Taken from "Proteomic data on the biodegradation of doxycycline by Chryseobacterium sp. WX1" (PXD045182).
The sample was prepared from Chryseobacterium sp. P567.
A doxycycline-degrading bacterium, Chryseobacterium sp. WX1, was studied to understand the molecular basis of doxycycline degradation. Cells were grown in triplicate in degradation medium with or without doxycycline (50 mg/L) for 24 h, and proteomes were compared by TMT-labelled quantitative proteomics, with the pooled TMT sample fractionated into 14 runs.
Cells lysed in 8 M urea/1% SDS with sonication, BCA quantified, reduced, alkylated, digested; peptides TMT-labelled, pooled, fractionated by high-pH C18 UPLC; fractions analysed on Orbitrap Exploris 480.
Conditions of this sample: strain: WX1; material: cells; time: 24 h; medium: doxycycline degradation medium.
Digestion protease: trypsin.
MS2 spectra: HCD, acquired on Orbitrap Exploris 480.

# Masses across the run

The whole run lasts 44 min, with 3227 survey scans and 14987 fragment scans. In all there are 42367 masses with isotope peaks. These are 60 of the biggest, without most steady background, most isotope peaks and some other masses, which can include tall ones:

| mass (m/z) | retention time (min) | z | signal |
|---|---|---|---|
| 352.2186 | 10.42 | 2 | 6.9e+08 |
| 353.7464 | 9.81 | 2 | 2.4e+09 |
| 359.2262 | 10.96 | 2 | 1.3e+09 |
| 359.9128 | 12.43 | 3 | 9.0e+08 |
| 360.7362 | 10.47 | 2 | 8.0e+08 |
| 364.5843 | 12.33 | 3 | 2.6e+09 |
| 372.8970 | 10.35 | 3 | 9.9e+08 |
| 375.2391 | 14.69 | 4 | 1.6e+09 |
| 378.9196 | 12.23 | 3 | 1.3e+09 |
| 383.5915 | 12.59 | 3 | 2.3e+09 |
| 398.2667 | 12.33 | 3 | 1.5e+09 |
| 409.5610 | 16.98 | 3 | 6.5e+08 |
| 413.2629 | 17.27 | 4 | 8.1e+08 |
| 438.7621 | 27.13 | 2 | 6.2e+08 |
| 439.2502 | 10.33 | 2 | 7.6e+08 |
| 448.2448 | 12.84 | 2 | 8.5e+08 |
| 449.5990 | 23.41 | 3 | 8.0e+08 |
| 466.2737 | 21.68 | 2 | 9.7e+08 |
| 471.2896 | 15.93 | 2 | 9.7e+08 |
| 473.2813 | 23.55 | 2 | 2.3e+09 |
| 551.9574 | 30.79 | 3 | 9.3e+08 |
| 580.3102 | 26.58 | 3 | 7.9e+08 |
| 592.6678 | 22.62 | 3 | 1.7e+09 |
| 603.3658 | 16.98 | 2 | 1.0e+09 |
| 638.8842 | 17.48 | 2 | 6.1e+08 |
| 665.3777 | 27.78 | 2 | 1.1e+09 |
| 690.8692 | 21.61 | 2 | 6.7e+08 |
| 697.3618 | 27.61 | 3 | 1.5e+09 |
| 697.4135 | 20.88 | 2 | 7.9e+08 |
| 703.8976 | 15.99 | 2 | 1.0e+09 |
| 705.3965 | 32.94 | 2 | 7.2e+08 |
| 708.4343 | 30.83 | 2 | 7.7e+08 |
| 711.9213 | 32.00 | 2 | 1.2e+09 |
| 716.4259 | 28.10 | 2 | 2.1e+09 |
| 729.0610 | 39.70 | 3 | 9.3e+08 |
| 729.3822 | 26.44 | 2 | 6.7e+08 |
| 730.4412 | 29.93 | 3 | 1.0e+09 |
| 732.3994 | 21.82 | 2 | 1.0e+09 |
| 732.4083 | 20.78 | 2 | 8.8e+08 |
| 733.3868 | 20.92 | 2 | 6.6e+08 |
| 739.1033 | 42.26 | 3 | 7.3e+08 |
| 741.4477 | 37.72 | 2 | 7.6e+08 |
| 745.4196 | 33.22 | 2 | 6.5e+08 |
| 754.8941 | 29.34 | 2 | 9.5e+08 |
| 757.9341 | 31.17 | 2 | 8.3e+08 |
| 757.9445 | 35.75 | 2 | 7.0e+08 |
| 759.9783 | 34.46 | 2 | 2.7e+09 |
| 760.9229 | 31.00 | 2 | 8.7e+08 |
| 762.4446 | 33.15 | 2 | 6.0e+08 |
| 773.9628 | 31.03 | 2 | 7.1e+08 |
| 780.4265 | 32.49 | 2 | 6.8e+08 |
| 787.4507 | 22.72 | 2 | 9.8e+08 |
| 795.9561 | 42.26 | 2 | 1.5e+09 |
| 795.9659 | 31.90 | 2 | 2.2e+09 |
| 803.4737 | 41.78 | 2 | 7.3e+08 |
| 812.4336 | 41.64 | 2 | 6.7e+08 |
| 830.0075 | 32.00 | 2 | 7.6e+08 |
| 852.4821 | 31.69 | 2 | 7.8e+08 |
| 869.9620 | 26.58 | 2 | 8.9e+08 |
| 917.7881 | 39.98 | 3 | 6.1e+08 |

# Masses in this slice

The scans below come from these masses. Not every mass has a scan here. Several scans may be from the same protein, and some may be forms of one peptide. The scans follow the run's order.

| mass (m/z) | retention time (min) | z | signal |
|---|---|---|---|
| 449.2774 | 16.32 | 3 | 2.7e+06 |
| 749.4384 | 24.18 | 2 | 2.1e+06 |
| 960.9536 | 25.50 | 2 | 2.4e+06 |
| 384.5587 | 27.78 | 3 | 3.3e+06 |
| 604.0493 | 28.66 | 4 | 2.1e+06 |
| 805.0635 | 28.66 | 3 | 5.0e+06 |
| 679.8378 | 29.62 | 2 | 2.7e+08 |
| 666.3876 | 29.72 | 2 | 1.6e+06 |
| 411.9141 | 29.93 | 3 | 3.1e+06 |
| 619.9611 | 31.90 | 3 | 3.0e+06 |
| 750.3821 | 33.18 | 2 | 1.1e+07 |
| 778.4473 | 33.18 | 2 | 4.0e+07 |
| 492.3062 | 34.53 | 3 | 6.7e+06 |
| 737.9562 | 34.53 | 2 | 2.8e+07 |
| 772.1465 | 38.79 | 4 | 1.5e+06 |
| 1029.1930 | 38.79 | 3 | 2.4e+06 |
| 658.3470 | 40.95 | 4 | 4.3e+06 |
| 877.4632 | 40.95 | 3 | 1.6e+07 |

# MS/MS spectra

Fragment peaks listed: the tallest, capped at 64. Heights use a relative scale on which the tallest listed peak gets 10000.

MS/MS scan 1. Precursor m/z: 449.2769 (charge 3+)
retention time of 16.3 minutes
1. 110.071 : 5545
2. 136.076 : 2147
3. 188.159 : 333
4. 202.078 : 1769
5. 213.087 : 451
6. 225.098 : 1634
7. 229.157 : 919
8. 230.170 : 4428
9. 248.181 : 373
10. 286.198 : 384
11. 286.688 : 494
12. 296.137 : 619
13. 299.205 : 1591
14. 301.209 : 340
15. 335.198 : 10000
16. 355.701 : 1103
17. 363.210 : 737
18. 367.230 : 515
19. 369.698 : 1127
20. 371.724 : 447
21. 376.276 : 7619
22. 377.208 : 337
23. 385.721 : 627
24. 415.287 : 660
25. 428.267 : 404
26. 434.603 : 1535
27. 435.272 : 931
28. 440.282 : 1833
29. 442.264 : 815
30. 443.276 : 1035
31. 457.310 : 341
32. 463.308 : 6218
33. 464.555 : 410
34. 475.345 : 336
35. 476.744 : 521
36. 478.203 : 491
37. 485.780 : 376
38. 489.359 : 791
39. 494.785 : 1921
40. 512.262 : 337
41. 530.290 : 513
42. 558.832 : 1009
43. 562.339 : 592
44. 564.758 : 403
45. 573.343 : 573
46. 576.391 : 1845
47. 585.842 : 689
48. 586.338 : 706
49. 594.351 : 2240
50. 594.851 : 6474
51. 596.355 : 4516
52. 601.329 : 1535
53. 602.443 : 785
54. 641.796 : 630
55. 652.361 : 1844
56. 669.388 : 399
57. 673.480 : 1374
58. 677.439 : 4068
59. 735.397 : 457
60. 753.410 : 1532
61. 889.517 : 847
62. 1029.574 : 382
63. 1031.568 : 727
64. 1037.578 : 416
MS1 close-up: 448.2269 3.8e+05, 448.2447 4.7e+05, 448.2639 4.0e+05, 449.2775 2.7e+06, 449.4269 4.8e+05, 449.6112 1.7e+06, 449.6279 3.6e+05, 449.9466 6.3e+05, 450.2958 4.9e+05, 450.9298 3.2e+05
Peak identities:
y1+ +K[+229.1629] 376.276
y2+ +S 463.308
y3+ +L 576.391
y4+ +T 677.439
y6+ +PD 889.517
b1+ +[+229.1629]-A 301.209
b2+ +R 457.310
b2++ 229.157
b4+ +PD 669.388
b4++ 335.198
b5++ +T 385.721
b6++ +L 442.264
b7++ +S 485.780
b2-NH3+ 440.282
b4-NH3+ 652.361
b5-NH3+ 753.410
b5-NH3++ 377.208
prec-H2O+++ 443.276
internal PD 213.087
whole tag 230.170
Candidate: [+229.1629]-ARPDTLSK[+229.1629]
Probability: 0.99

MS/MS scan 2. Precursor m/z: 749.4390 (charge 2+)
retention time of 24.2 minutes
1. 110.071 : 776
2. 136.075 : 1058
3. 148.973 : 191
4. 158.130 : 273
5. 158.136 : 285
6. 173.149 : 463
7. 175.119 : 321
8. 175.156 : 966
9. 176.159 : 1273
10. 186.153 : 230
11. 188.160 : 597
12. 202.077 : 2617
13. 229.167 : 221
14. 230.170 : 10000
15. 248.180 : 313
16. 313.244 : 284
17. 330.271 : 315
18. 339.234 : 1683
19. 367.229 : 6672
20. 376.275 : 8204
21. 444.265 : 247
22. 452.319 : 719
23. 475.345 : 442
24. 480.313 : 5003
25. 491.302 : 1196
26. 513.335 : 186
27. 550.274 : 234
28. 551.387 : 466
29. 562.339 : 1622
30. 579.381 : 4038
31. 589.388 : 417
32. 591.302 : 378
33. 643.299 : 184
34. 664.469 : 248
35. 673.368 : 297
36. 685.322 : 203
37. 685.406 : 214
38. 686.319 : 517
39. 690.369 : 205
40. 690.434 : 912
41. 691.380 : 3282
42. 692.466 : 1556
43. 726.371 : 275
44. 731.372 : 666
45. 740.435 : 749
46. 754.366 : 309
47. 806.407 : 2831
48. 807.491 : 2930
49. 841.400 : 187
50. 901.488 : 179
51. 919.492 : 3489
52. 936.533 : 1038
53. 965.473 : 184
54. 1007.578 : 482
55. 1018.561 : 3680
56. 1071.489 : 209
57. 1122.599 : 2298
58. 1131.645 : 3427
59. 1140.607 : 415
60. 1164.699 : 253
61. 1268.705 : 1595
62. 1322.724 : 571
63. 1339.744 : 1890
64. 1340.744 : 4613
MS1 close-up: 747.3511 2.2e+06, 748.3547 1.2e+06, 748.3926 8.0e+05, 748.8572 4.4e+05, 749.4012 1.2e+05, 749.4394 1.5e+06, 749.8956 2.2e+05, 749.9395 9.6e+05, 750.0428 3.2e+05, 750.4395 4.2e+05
Peak identities:
y1+ +K[+229.1629] 376.275
y2+ +D 491.302
y3+ +A 562.339
y4+ +E 691.380
y5+ +D 806.407
y6+ +I 919.492
y7+ +V 1018.561
y8+ +L 1131.645
b1+ +[+229.1629]-H 367.229
b2+ +L 480.313
b3+ +V 579.381
b4+ +I 692.466
b5+ +D 807.491
b6+ +E 936.533
b7+ +A 1007.578
b8+ +D 1122.599
y4-H2O+ 673.368
y6-H2O+ 901.488
a1+ 339.234
a2+ 452.319
a3+ 551.387
a4+ 664.469
prec-H2O++ 740.435
immonium H 110.071
whole tag 230.170
Candidate: [+229.1629]-HLVIDEADK[+229.1629]
Probability: 0.99

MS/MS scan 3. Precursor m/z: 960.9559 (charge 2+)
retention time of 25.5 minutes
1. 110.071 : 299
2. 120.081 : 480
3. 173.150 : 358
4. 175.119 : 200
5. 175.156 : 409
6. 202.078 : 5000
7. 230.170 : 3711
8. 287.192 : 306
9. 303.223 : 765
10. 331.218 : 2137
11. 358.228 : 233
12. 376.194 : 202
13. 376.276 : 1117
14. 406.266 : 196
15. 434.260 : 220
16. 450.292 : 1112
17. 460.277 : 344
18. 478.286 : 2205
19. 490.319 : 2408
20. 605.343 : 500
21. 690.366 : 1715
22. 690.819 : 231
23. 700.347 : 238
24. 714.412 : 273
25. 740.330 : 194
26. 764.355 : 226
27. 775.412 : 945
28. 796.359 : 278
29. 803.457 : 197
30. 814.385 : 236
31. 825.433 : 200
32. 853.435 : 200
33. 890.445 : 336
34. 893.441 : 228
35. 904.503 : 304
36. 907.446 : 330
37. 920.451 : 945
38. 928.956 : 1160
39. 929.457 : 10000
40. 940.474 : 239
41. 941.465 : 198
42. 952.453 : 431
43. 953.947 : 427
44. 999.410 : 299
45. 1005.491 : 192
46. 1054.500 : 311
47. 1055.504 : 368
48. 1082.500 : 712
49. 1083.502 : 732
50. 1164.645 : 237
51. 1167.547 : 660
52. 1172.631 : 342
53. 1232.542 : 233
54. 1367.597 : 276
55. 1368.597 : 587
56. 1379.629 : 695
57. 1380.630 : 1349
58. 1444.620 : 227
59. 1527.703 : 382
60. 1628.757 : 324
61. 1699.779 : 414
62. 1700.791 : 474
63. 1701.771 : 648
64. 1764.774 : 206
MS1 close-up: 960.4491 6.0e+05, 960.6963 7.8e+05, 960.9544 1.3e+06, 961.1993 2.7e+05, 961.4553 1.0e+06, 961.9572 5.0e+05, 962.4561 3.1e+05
Peak identities:
y1+ +K[+229.1629] 376.276
y2+ +N 490.319
y3+ +D 605.343
b1+ +[+229.1629]-T 331.218
b2+ +F 478.286
b4+ +PD 690.366
b5+ +Y 853.435
b7+ +ND 1082.500
y5-CH4SO+ 775.412
y6-CH4SO+ 890.445
y8-CH4SO+ 1167.547
y10-CH4SO+ 1379.629
b2-H2O+ 460.277
b10-CH4SO+ 1367.597
a1+ 303.223
a2+ 450.292
a5+ 825.433
a7+ 1054.500
prec-CH4SO++ 928.956
immonium F 120.081
whole tag 230.170
a7+ isotope 1055.504
b7+ isotope 1083.502
Candidate: [+229.1629]-TFPDYNDM[+15.9949]SDNK[+229.1629]
Probability: 0.99

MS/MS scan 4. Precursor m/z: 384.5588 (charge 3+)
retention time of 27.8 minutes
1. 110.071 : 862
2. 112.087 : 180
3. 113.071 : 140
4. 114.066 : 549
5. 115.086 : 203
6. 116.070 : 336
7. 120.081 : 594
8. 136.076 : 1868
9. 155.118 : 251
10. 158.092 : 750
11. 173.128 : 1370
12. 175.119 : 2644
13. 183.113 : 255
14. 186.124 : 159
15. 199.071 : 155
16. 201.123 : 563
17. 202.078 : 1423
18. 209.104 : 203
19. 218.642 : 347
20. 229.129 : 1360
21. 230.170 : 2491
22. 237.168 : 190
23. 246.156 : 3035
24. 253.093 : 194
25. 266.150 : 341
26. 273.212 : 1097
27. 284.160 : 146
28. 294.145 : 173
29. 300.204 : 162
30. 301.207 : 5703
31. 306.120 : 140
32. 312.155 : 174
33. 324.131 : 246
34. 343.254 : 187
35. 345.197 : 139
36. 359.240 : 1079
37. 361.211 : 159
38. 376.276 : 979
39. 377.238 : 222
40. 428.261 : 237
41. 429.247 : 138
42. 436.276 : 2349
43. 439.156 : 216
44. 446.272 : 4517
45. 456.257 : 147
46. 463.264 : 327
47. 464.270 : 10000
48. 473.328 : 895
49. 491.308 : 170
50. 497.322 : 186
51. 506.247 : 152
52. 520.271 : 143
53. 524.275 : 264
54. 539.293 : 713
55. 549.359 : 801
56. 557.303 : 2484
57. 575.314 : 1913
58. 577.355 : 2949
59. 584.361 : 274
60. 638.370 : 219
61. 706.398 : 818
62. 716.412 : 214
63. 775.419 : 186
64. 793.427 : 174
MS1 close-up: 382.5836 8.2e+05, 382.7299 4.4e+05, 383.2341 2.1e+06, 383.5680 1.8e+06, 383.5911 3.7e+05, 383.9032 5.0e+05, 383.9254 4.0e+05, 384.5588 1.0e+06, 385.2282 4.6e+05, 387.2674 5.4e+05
Peak identities:
y1+ +R 175.119
y2+ +A 246.156
y3+ +I 359.240
y4+ +S 446.272
y5+ +E 575.314
b1+ +[+229.1629]-A 301.207
b2+ +Y 464.270
b3+ +L 577.355
b4+ +E 706.398
b5+ +S 793.427
y1-NH3+ 158.092
y2-NH3+ 229.129
y4-H2O+ 428.261
y4-NH3+ 429.247
y5-H2O+ 557.303
b5-H2O+ 775.419
a1+ 273.212
a2+ 436.276
a3+ 549.359
internal SI-CO 173.128
internal SI-H2O 183.113
internal SI 201.123
immonium R-NH3 112.087
immonium Y 136.076
whole tag 230.170
Candidate: [+229.1629]-AYLESIAR
Probability: 0.99

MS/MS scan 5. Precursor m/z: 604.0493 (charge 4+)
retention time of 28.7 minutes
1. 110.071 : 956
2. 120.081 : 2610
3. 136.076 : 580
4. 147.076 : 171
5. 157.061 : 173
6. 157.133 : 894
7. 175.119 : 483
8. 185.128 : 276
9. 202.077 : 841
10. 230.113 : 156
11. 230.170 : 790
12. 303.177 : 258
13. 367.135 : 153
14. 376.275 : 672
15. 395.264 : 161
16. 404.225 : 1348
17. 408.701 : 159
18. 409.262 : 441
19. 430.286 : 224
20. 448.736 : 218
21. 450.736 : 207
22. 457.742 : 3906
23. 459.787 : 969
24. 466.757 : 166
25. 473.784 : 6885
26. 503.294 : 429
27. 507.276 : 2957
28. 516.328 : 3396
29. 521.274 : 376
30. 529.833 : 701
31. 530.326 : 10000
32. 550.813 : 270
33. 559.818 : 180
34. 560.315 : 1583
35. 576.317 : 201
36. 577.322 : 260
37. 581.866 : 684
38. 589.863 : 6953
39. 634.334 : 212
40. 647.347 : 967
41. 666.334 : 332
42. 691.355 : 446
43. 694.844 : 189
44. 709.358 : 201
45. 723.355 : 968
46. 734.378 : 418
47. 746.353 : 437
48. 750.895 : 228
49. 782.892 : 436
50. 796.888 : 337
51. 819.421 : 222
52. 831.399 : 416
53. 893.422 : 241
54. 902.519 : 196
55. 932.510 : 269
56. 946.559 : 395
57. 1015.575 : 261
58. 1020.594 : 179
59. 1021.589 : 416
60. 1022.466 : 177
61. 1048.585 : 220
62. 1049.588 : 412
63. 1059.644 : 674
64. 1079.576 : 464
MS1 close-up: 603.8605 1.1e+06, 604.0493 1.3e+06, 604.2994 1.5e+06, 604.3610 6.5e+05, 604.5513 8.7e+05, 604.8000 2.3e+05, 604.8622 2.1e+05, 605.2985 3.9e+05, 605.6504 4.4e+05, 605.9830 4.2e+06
Peak identities:
y1+ +R 175.119
y2+ +Q 303.177
y3+ +T 404.225
y4+ +V 503.294
y5+ +G 560.315
y6+ +S 647.347
y7+ +S 734.378
b2+ +[+229.1629]-VT 430.286
b3+ +M[+15.9949] 577.322
b5+ +QN 819.421
b6+ +L 932.510
b7+ +F 1079.576
b9++ +HD 666.334
b10++ +G 694.844
b11++ +G 723.355
b12++ +F 796.888
b7-CH4SO+ 1015.575
b13-H2O++ 831.399
internal HDGG 367.135
immonium H 110.071
immonium F 120.081
whole tag 230.170
Candidate: [+229.1629]-VTM[+15.9949]QNLFHDGGFSSSGVTQR
Probability: 0.99

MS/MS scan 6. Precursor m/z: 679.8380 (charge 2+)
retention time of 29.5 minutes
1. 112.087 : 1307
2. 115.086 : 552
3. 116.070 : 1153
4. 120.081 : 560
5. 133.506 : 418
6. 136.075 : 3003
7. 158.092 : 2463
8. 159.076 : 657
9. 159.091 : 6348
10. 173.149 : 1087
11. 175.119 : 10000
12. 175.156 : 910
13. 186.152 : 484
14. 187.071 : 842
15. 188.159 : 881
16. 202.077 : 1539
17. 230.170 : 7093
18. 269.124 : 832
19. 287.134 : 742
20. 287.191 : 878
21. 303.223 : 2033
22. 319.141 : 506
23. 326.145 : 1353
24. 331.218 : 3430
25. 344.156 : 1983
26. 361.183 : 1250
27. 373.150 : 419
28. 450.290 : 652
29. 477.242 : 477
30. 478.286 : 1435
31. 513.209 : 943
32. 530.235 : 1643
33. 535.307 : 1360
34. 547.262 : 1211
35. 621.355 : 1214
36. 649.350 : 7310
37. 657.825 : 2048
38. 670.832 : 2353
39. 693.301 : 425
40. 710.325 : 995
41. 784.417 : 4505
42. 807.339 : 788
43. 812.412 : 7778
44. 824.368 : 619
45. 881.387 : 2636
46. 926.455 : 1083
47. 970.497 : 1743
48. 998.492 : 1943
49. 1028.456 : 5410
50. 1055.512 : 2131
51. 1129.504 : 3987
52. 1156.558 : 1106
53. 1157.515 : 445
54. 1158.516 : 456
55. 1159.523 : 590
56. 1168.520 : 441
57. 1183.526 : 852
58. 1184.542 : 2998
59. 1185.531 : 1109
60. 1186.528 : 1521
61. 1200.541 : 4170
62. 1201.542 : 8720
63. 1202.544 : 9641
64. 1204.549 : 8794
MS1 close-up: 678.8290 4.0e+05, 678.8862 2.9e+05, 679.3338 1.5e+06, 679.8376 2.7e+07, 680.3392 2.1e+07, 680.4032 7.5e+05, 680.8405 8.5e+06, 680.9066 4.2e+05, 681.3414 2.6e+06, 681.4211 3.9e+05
Peak identities:
y1+ +R 175.119
y3+ +GE 361.183
y4+ +W 547.262
y5+ +Y 710.325
y6+ +N 824.368
y7+ +G 881.387
y8+ +F 1028.456
b1+ +[+229.1629]-T 331.218
b2+ +F 478.286
b3+ +G 535.307
b4+ +N 649.350
b5+ +Y 812.412
b6+ +W 998.492
b7+ +G 1055.512
y1-NH3+ 158.092
y2-NH3+ 287.134
y3-NH3+ 344.156
y4-NH3+ 530.235
y5-NH3+ 693.301
y6-NH3+ 807.339
a1+ 303.223
a2+ 450.290
a4+ 621.355
a5+ 784.417
a6+ 970.497
prec-H2O++ 670.832
internal GE-CO 159.076
internal GE 187.071
internal FGN 319.141
internal WGE 373.150
immonium R-NH3 112.087
immonium F 120.081
immonium Y 136.075
immonium W 159.091
whole tag 230.170
Candidate: [+229.1629]-TFGNYWGER
Probability: 0.99

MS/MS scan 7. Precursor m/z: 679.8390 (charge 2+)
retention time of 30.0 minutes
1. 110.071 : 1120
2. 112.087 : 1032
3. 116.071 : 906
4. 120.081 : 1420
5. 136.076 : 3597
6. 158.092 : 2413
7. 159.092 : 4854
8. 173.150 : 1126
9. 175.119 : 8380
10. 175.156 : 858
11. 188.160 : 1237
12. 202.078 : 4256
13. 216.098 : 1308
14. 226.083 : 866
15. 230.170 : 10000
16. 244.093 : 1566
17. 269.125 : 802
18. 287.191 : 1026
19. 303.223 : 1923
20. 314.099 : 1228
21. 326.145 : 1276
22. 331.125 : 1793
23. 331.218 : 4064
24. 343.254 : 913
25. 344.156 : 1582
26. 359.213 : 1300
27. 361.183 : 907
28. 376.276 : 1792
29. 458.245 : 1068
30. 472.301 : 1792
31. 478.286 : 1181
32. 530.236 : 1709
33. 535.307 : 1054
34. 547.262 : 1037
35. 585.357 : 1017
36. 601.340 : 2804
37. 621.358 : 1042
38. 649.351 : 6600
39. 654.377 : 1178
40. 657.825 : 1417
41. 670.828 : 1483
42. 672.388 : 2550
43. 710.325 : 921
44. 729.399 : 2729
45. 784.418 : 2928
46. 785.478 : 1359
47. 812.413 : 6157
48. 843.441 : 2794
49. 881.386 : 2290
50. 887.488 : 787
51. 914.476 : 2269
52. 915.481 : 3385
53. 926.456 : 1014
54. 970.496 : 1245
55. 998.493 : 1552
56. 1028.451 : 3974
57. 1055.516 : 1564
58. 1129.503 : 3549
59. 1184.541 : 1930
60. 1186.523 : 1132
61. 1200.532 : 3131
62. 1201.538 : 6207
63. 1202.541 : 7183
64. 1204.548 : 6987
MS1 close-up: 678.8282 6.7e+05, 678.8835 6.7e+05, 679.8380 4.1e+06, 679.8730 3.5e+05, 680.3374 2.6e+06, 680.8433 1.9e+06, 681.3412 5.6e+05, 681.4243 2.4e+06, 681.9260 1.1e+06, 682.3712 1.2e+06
Same precursor as scan 6. Shared peaks include that scan's b6+, b7+, y1+, y3+, y4+, y5+, y7+ and y8+.
Peak identities:
y1+ +R 175.119
y3+ +GE 361.183
y4+ +W 547.262
y5+ +Y 710.325
y7+ +GN 881.386
y8+ +F 1028.451
b1+ +[+229.1629]-T 331.218
b2+ +F 478.286
b3+ +G 535.307
b4+ +N 649.351
b5+ +Y 812.413
b6+ +W 998.493
b7+ +G 1055.516
y1-NH3+ 158.092
y3-NH3+ 344.156
y4-NH3+ 530.236
a1+ 303.223
a4+ 621.358
a5+ 784.418
a6+ 970.496
prec-H2O++ 670.828
immonium R-NH3 112.087
immonium F 120.081
immonium Y 136.076
immonium W 159.092
whole tag 230.170
Candidate: [+229.1629]-TFGNYWGER
Probability: 0.99

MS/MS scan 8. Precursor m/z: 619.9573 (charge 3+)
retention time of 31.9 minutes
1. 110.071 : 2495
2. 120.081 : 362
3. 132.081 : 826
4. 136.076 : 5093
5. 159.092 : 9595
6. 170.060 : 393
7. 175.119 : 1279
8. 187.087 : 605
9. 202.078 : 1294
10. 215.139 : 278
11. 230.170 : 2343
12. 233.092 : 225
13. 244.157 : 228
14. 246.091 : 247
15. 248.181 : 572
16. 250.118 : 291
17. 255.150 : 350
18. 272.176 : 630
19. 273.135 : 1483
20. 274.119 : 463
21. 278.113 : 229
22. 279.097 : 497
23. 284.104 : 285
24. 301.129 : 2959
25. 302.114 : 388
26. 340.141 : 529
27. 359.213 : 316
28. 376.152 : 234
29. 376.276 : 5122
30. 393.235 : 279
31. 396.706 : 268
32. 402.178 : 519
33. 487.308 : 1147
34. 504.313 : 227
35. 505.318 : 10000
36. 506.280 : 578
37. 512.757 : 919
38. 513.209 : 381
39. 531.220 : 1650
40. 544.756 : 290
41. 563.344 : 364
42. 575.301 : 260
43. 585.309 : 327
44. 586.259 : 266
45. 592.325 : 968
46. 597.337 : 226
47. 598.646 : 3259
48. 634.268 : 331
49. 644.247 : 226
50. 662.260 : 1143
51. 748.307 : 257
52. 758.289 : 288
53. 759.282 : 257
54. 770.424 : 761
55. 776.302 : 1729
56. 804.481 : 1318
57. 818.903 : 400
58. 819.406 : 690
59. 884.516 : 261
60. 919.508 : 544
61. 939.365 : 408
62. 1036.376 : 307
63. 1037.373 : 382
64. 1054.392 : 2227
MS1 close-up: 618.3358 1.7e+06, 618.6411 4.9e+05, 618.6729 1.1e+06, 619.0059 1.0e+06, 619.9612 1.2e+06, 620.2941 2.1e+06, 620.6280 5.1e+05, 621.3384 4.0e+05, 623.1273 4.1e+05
Peak identities:
y1+ +K[+229.1629] 376.276
y2+ +E 505.318
y4+ +WL 804.481
y5+ +D 919.508
b2+ +HY 301.129
b3+ +T 402.178
b4+ +E 531.220
b5+ +M 662.260
b6+ +N 776.302
b7+ +Y 939.365
b8+ +D 1054.392
y2-H2O+ 487.308
y2-H2O++ 244.157
b4-H2O+ 513.209
b5-H2O+ 644.247
b6-H2O+ 758.289
b6-NH3+ 759.282
b8-H2O+ 1036.376
b8-NH3+ 1037.373
a2+ 273.135
a5+ 634.268
a6+ 748.307
internal MN 246.091
internal NY-CO 250.118
internal DW-CO 274.119
internal NY 278.113
internal YD 279.097
internal DW 302.114
immonium H 110.071
immonium Y 136.076
immonium W 159.092
whole tag 230.170
Candidate: HYTEMNYDWLEK[+229.1629]
Probability: 0.90

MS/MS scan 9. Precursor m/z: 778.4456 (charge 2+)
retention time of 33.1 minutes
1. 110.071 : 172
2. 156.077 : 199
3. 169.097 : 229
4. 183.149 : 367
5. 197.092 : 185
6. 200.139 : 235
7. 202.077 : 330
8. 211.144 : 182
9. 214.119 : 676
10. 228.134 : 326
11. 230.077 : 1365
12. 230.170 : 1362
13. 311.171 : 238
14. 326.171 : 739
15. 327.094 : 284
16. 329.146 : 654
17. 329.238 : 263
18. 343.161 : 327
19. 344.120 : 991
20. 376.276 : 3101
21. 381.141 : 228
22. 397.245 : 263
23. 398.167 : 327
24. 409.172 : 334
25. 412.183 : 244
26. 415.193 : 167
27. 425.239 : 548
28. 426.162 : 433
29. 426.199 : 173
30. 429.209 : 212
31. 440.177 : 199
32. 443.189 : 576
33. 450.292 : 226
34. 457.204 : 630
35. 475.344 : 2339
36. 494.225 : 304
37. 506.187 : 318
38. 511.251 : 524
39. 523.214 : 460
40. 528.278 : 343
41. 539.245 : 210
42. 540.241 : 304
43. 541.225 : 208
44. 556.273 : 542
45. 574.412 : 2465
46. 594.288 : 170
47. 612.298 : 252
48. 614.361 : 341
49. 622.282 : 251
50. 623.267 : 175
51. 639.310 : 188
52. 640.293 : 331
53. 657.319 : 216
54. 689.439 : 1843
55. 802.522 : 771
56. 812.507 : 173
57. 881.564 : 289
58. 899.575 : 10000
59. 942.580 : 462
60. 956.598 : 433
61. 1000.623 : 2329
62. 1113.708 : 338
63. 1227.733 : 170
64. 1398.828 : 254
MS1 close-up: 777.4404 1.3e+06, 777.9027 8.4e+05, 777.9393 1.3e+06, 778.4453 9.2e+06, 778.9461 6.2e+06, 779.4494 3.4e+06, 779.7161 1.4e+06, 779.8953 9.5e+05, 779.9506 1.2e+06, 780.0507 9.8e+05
Peak identities:
y1+ +K[+229.1629] 376.276
y2+ +V 475.344
y3+ +V 574.412
y4+ +D 689.439
y5+ +L 802.522
y6+ +P 899.575
y6++ 450.292
y7+ +T 1000.623
y8+ +L 1113.708
b2+ +VN 214.119
b3+ +D 329.146
b4+ +N 443.189
b5+ +L 556.273
b6+ +T 657.319
y6-H2O+ 881.564
b2-NH3+ 197.092
b4-NH3+ 426.162
b5-NH3+ 539.245
b6-H2O+ 639.310
b6-NH3+ 640.293
a4+ 415.193
a5+ 528.278
internal PL-CO 183.149
internal NL-CO 200.139
internal PL 211.144
internal NL 228.134
internal ND 230.077
internal PLD 326.171
internal DNL 343.161
internal NDN 344.120
internal PLDV 425.239
internal NDNL 457.204
whole tag 230.170
Candidate: VNDNLTPLDVVK[+229.1629]
Probability: 0.99

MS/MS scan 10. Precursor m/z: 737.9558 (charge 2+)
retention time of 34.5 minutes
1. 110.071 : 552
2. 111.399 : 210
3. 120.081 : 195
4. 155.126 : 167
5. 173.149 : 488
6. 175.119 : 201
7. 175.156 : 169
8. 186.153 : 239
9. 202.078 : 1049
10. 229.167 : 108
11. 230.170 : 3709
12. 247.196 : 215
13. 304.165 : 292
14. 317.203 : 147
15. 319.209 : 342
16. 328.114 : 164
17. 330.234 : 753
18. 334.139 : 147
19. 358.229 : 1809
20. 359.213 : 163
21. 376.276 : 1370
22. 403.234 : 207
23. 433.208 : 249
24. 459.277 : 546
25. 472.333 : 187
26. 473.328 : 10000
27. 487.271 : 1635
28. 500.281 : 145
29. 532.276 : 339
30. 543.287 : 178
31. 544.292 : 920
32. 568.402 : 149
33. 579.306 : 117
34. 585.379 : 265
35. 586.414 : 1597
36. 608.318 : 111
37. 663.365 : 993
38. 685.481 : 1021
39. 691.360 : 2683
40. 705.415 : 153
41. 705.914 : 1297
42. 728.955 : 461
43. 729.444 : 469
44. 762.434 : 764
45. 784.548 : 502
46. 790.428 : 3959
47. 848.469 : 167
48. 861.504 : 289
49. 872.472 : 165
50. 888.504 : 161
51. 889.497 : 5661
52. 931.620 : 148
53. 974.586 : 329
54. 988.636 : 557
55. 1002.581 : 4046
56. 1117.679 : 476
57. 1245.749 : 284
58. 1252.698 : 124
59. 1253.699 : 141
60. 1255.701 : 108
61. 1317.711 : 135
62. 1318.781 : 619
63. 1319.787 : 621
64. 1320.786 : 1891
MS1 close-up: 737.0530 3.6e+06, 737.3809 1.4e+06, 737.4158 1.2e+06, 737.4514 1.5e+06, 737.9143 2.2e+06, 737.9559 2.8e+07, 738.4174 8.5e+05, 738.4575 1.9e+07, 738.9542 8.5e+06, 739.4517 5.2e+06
Peak identities:
y1+ +K[+229.1629] 376.276
y2+ +P 473.328
y3+ +I 586.414
y4+ +V 685.481
y5+ +V 784.548
y6+ +F 931.620
y7+ +G 988.636
y8+ +E 1117.679
b1+ +[+229.1629]-Q 358.229
b2+ +E 487.271
b3+ +G 544.292
b4+ +F 691.360
b5+ +V 790.428
b6+ +V 889.497
b7+ +I 1002.581
y3-H2O+ 568.402
b6-NH3+ 872.472
a1+ 330.234
a2+ 459.277
a4+ 663.365
a5+ 762.434
a6+ 861.504
a7+ 974.586
prec-H2O++ 728.955
prec-NH3++ 729.444
internal GFV 304.165
internal EGF 334.139
internal GFVV 403.234
internal EGFV 433.208
immonium F 120.081
whole tag 230.170
Candidate: [+229.1629]-QEGFVVIPK[+229.1629]
Probability: 0.99

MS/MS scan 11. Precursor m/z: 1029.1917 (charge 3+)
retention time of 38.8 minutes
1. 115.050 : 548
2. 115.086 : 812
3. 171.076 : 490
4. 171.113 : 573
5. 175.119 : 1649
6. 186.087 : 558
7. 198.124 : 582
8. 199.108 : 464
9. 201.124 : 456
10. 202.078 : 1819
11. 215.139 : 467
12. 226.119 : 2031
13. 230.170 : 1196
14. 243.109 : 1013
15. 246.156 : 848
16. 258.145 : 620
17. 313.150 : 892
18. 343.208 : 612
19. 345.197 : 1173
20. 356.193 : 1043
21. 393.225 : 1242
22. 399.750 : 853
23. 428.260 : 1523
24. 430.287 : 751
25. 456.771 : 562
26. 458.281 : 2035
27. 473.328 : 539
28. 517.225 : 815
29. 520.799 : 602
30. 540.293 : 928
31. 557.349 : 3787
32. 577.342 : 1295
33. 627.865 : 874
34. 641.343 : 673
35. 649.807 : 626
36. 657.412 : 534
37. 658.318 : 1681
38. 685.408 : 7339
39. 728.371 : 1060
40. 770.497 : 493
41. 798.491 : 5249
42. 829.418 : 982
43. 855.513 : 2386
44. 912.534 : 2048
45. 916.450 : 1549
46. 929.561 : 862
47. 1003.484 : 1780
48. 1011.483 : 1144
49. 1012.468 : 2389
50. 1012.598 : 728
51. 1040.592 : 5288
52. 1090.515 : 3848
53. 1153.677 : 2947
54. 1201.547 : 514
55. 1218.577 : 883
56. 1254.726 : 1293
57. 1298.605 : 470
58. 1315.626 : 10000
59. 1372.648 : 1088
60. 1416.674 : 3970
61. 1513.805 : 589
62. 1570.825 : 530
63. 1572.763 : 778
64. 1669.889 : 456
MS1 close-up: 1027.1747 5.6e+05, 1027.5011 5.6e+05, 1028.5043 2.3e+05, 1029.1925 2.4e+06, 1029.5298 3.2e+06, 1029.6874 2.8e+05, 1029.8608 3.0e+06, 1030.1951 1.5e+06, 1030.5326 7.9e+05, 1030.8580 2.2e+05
Peak identities:
y1+ +R 175.119
y2+ +A 246.156
y3+ +F 393.225
y4+ +F 540.293
y5+ +T 641.343
y6+ +S 728.371
y7+ +T 829.418
y8+ +S 916.450
y9+ +S 1003.484
y10+ +S 1090.515
y11+ +Q 1218.577
y12+ +P 1315.626
y12++ 658.318
y13+ +T 1416.674
y15+ +GV 1572.763
b1+ +[+229.1629]-D 345.197
b2+ +I 458.281
b3+ +V 557.349
b4+ +Q 685.408
b5+ +L 798.491
b6+ +G 855.513
b7+ +G 912.534
b8+ +Q 1040.592
b9+ +L 1153.677
b10+ +T 1254.726
b13+ +SGD 1513.805
b14+ +G 1570.825
b15+ +V 1669.889
y11-NH3+ 1201.547
y12-NH3+ 1298.605
y12-NH3++ 649.807
a2+ 430.287
a4+ 657.412
a5+ 770.497
a8+ 1012.598
internal GG 115.050
internal LG 171.113
internal GQ 186.087
internal PQ-CO 198.124
internal TP 199.108
internal VT 201.124
internal LT 215.139
internal PQ 226.119
internal GGQ 243.109
internal GVT 258.145
internal PQS 313.150
internal QLGG 356.193
whole tag 230.170
Candidate: [+229.1629]-DIVQLGGQLTSGDGVTPQSSSTSTFFAR
Probability: 0.99

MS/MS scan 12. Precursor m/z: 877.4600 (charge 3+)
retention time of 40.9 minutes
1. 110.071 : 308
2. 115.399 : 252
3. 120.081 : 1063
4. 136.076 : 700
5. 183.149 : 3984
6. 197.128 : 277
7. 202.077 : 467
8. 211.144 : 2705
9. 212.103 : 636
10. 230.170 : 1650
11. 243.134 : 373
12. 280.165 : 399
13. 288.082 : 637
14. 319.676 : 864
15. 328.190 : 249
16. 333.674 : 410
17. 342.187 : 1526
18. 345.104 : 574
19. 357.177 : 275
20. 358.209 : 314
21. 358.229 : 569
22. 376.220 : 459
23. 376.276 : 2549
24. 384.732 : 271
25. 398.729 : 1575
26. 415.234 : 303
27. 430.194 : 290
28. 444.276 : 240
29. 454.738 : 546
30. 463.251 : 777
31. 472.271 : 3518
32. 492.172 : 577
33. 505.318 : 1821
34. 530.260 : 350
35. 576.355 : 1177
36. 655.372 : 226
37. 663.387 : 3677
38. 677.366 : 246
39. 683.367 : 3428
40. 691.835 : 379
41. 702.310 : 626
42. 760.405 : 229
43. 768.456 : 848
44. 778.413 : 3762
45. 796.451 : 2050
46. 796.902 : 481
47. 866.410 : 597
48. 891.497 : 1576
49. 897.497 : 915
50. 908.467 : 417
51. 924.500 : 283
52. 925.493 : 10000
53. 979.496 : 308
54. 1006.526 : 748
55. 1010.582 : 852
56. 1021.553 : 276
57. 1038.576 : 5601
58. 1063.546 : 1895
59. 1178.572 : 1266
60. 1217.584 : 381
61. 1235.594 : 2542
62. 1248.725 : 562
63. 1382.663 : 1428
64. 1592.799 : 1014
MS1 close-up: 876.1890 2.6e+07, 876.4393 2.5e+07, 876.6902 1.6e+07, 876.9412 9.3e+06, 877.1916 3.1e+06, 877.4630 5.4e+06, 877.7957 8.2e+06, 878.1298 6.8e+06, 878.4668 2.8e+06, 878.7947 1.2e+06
Peak identities:
y1+ +K[+229.1629] 376.276
y2+ +E 505.318
y3+ +A 576.355
y4+ +S 663.387
y5+ +D 778.413
y6+ +I 891.497
y7+ +D 1006.526
y8+ +G 1063.546
y9+ +N[+0.9840] 1178.572
y10+ +G 1235.594
y11+ +F 1382.663
y11++ 691.835
y13+ +PI 1592.799
y13++ 796.902
b1+ +[+229.1629]-Q 358.229
b2+ +N 472.271
b4+ +PN 683.367
b5+ +I 796.451
b6+ +E 925.493
b7+ +I 1038.576
b9+ +PI 1248.725
y3-NH3++ 280.165
y5-H2O+ 760.405
y10-H2O+ 1217.584
b6-NH3+ 908.467
b7-NH3+ 1021.553
a2+ 444.276
a4+ 655.372
a5+ 768.456
a6+ 897.497
a7+ 1010.582
internal IP-CO 183.149
internal IP 211.144
internal NP 212.103
internal IE 243.134
internal N[+0.9840]GD 288.082
internal GN[+0.9840]GD 345.104
internal NIE 357.177
internal PIF 358.209
internal PIFG 415.234
internal PIFGN[+0.9840] 530.260
immonium F 120.081
whole tag 230.170
Candidate: [+229.1629]-QNPNIEIPIFGN[+0.9840]GDIDSAEK[+229.1629]
Probability: 0.99

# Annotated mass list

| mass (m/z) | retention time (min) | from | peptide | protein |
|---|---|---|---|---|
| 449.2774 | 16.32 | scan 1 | [+229.1629]-ARPDTLSK[+229.1629] | a variant or close relative of Carboxypeptidase-like regulatory domain-containing protein (A0A411DP94) |
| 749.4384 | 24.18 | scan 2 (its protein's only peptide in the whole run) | [+229.1629]-HLVIDEADK[+229.1629] | DEAD/DEAH box helicase (A0A411DMS4) (rests on one peptide) |
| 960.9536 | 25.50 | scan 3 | [+229.1629]-TFPDYNDM[+15.9949]SDNK[+229.1629] | Enoyl-[acyl-carrier-protein] reductase [NADH] (A0A1N7KKF4) |
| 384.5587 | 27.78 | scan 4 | [+229.1629]-AYLESIAR | Enoyl-[acyl-carrier-protein] reductase [NADH] (A0A1N7KKF4) |
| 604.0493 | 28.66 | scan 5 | [+229.1629]-VTM[+15.9949]QNLFHDGGFSSSGVTQR | Enoyl-[acyl-carrier-protein] reductase [NADH] (A0A1N7KKF4) |
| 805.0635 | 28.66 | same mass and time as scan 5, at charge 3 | [+229.1629]-VTM[+15.9949]QNLFHDGGFSSSGVTQR | Enoyl-[acyl-carrier-protein] reductase [NADH] (A0A1N7KKF4) |
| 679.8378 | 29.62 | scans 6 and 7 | [+229.1629]-TFGNYWGER | Enoyl-[acyl-carrier-protein] reductase [NADH] (A0A1N7KKF4) |
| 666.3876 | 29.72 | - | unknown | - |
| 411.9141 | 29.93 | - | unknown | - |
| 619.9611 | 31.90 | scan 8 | HYTEMNYDWLEK[+229.1629] | Enoyl-[acyl-carrier-protein] reductase [NADH] (A0A1N7KKF4) |
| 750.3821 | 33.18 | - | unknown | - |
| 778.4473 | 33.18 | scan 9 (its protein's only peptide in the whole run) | VNDNLTPLDVVK[+229.1629] | Phosphoglucosamine mutase (A0A0N0ZUZ3) (rests on one peptide) |
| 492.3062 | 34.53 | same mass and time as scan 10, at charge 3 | [+229.1629]-QEGFVVIPK[+229.1629] | Aldo/keto reductase (A0A411DNB4) |
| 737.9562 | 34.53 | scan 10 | [+229.1629]-QEGFVVIPK[+229.1629] | Aldo/keto reductase (A0A411DNB4) |
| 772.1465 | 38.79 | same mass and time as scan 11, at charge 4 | [+229.1629]-DIVQLGGQLTSGDGVTPQSSSTSTFFAR | Carboxypeptidase-like regulatory domain-containing protein (A0A411DP94) |
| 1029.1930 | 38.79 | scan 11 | [+229.1629]-DIVQLGGQLTSGDGVTPQSSSTSTFFAR | Carboxypeptidase-like regulatory domain-containing protein (A0A411DP94) |
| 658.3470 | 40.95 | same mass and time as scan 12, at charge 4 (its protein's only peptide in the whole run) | [+229.1629]-QNPNIEIPIFGN[+0.9840]GDIDSAEK[+229.1629] | dusB (rests on one peptide) |
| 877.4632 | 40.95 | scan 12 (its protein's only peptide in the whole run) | [+229.1629]-QNPNIEIPIFGN[+0.9840]GDIDSAEK[+229.1629] | dusB (rests on one peptide) |

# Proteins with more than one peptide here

- Scans 1 and 11: 2 peptides of Carboxypeptidase-like regulatory domain-containing protein (EU348_13725, A0A411DP94, Chryseobacterium indologenes) or of its close relatives.
- Scans 3, 4, 5, 6, 7 and 8: 5 peptides of Enoyl-[acyl-carrier-protein] reductase [NADH] (CRDW_03280, A0A1N7KKF4, Chryseobacterium gambrini). These scans cover residues 105-116, 155-183 and 242-261 of its 269 residues.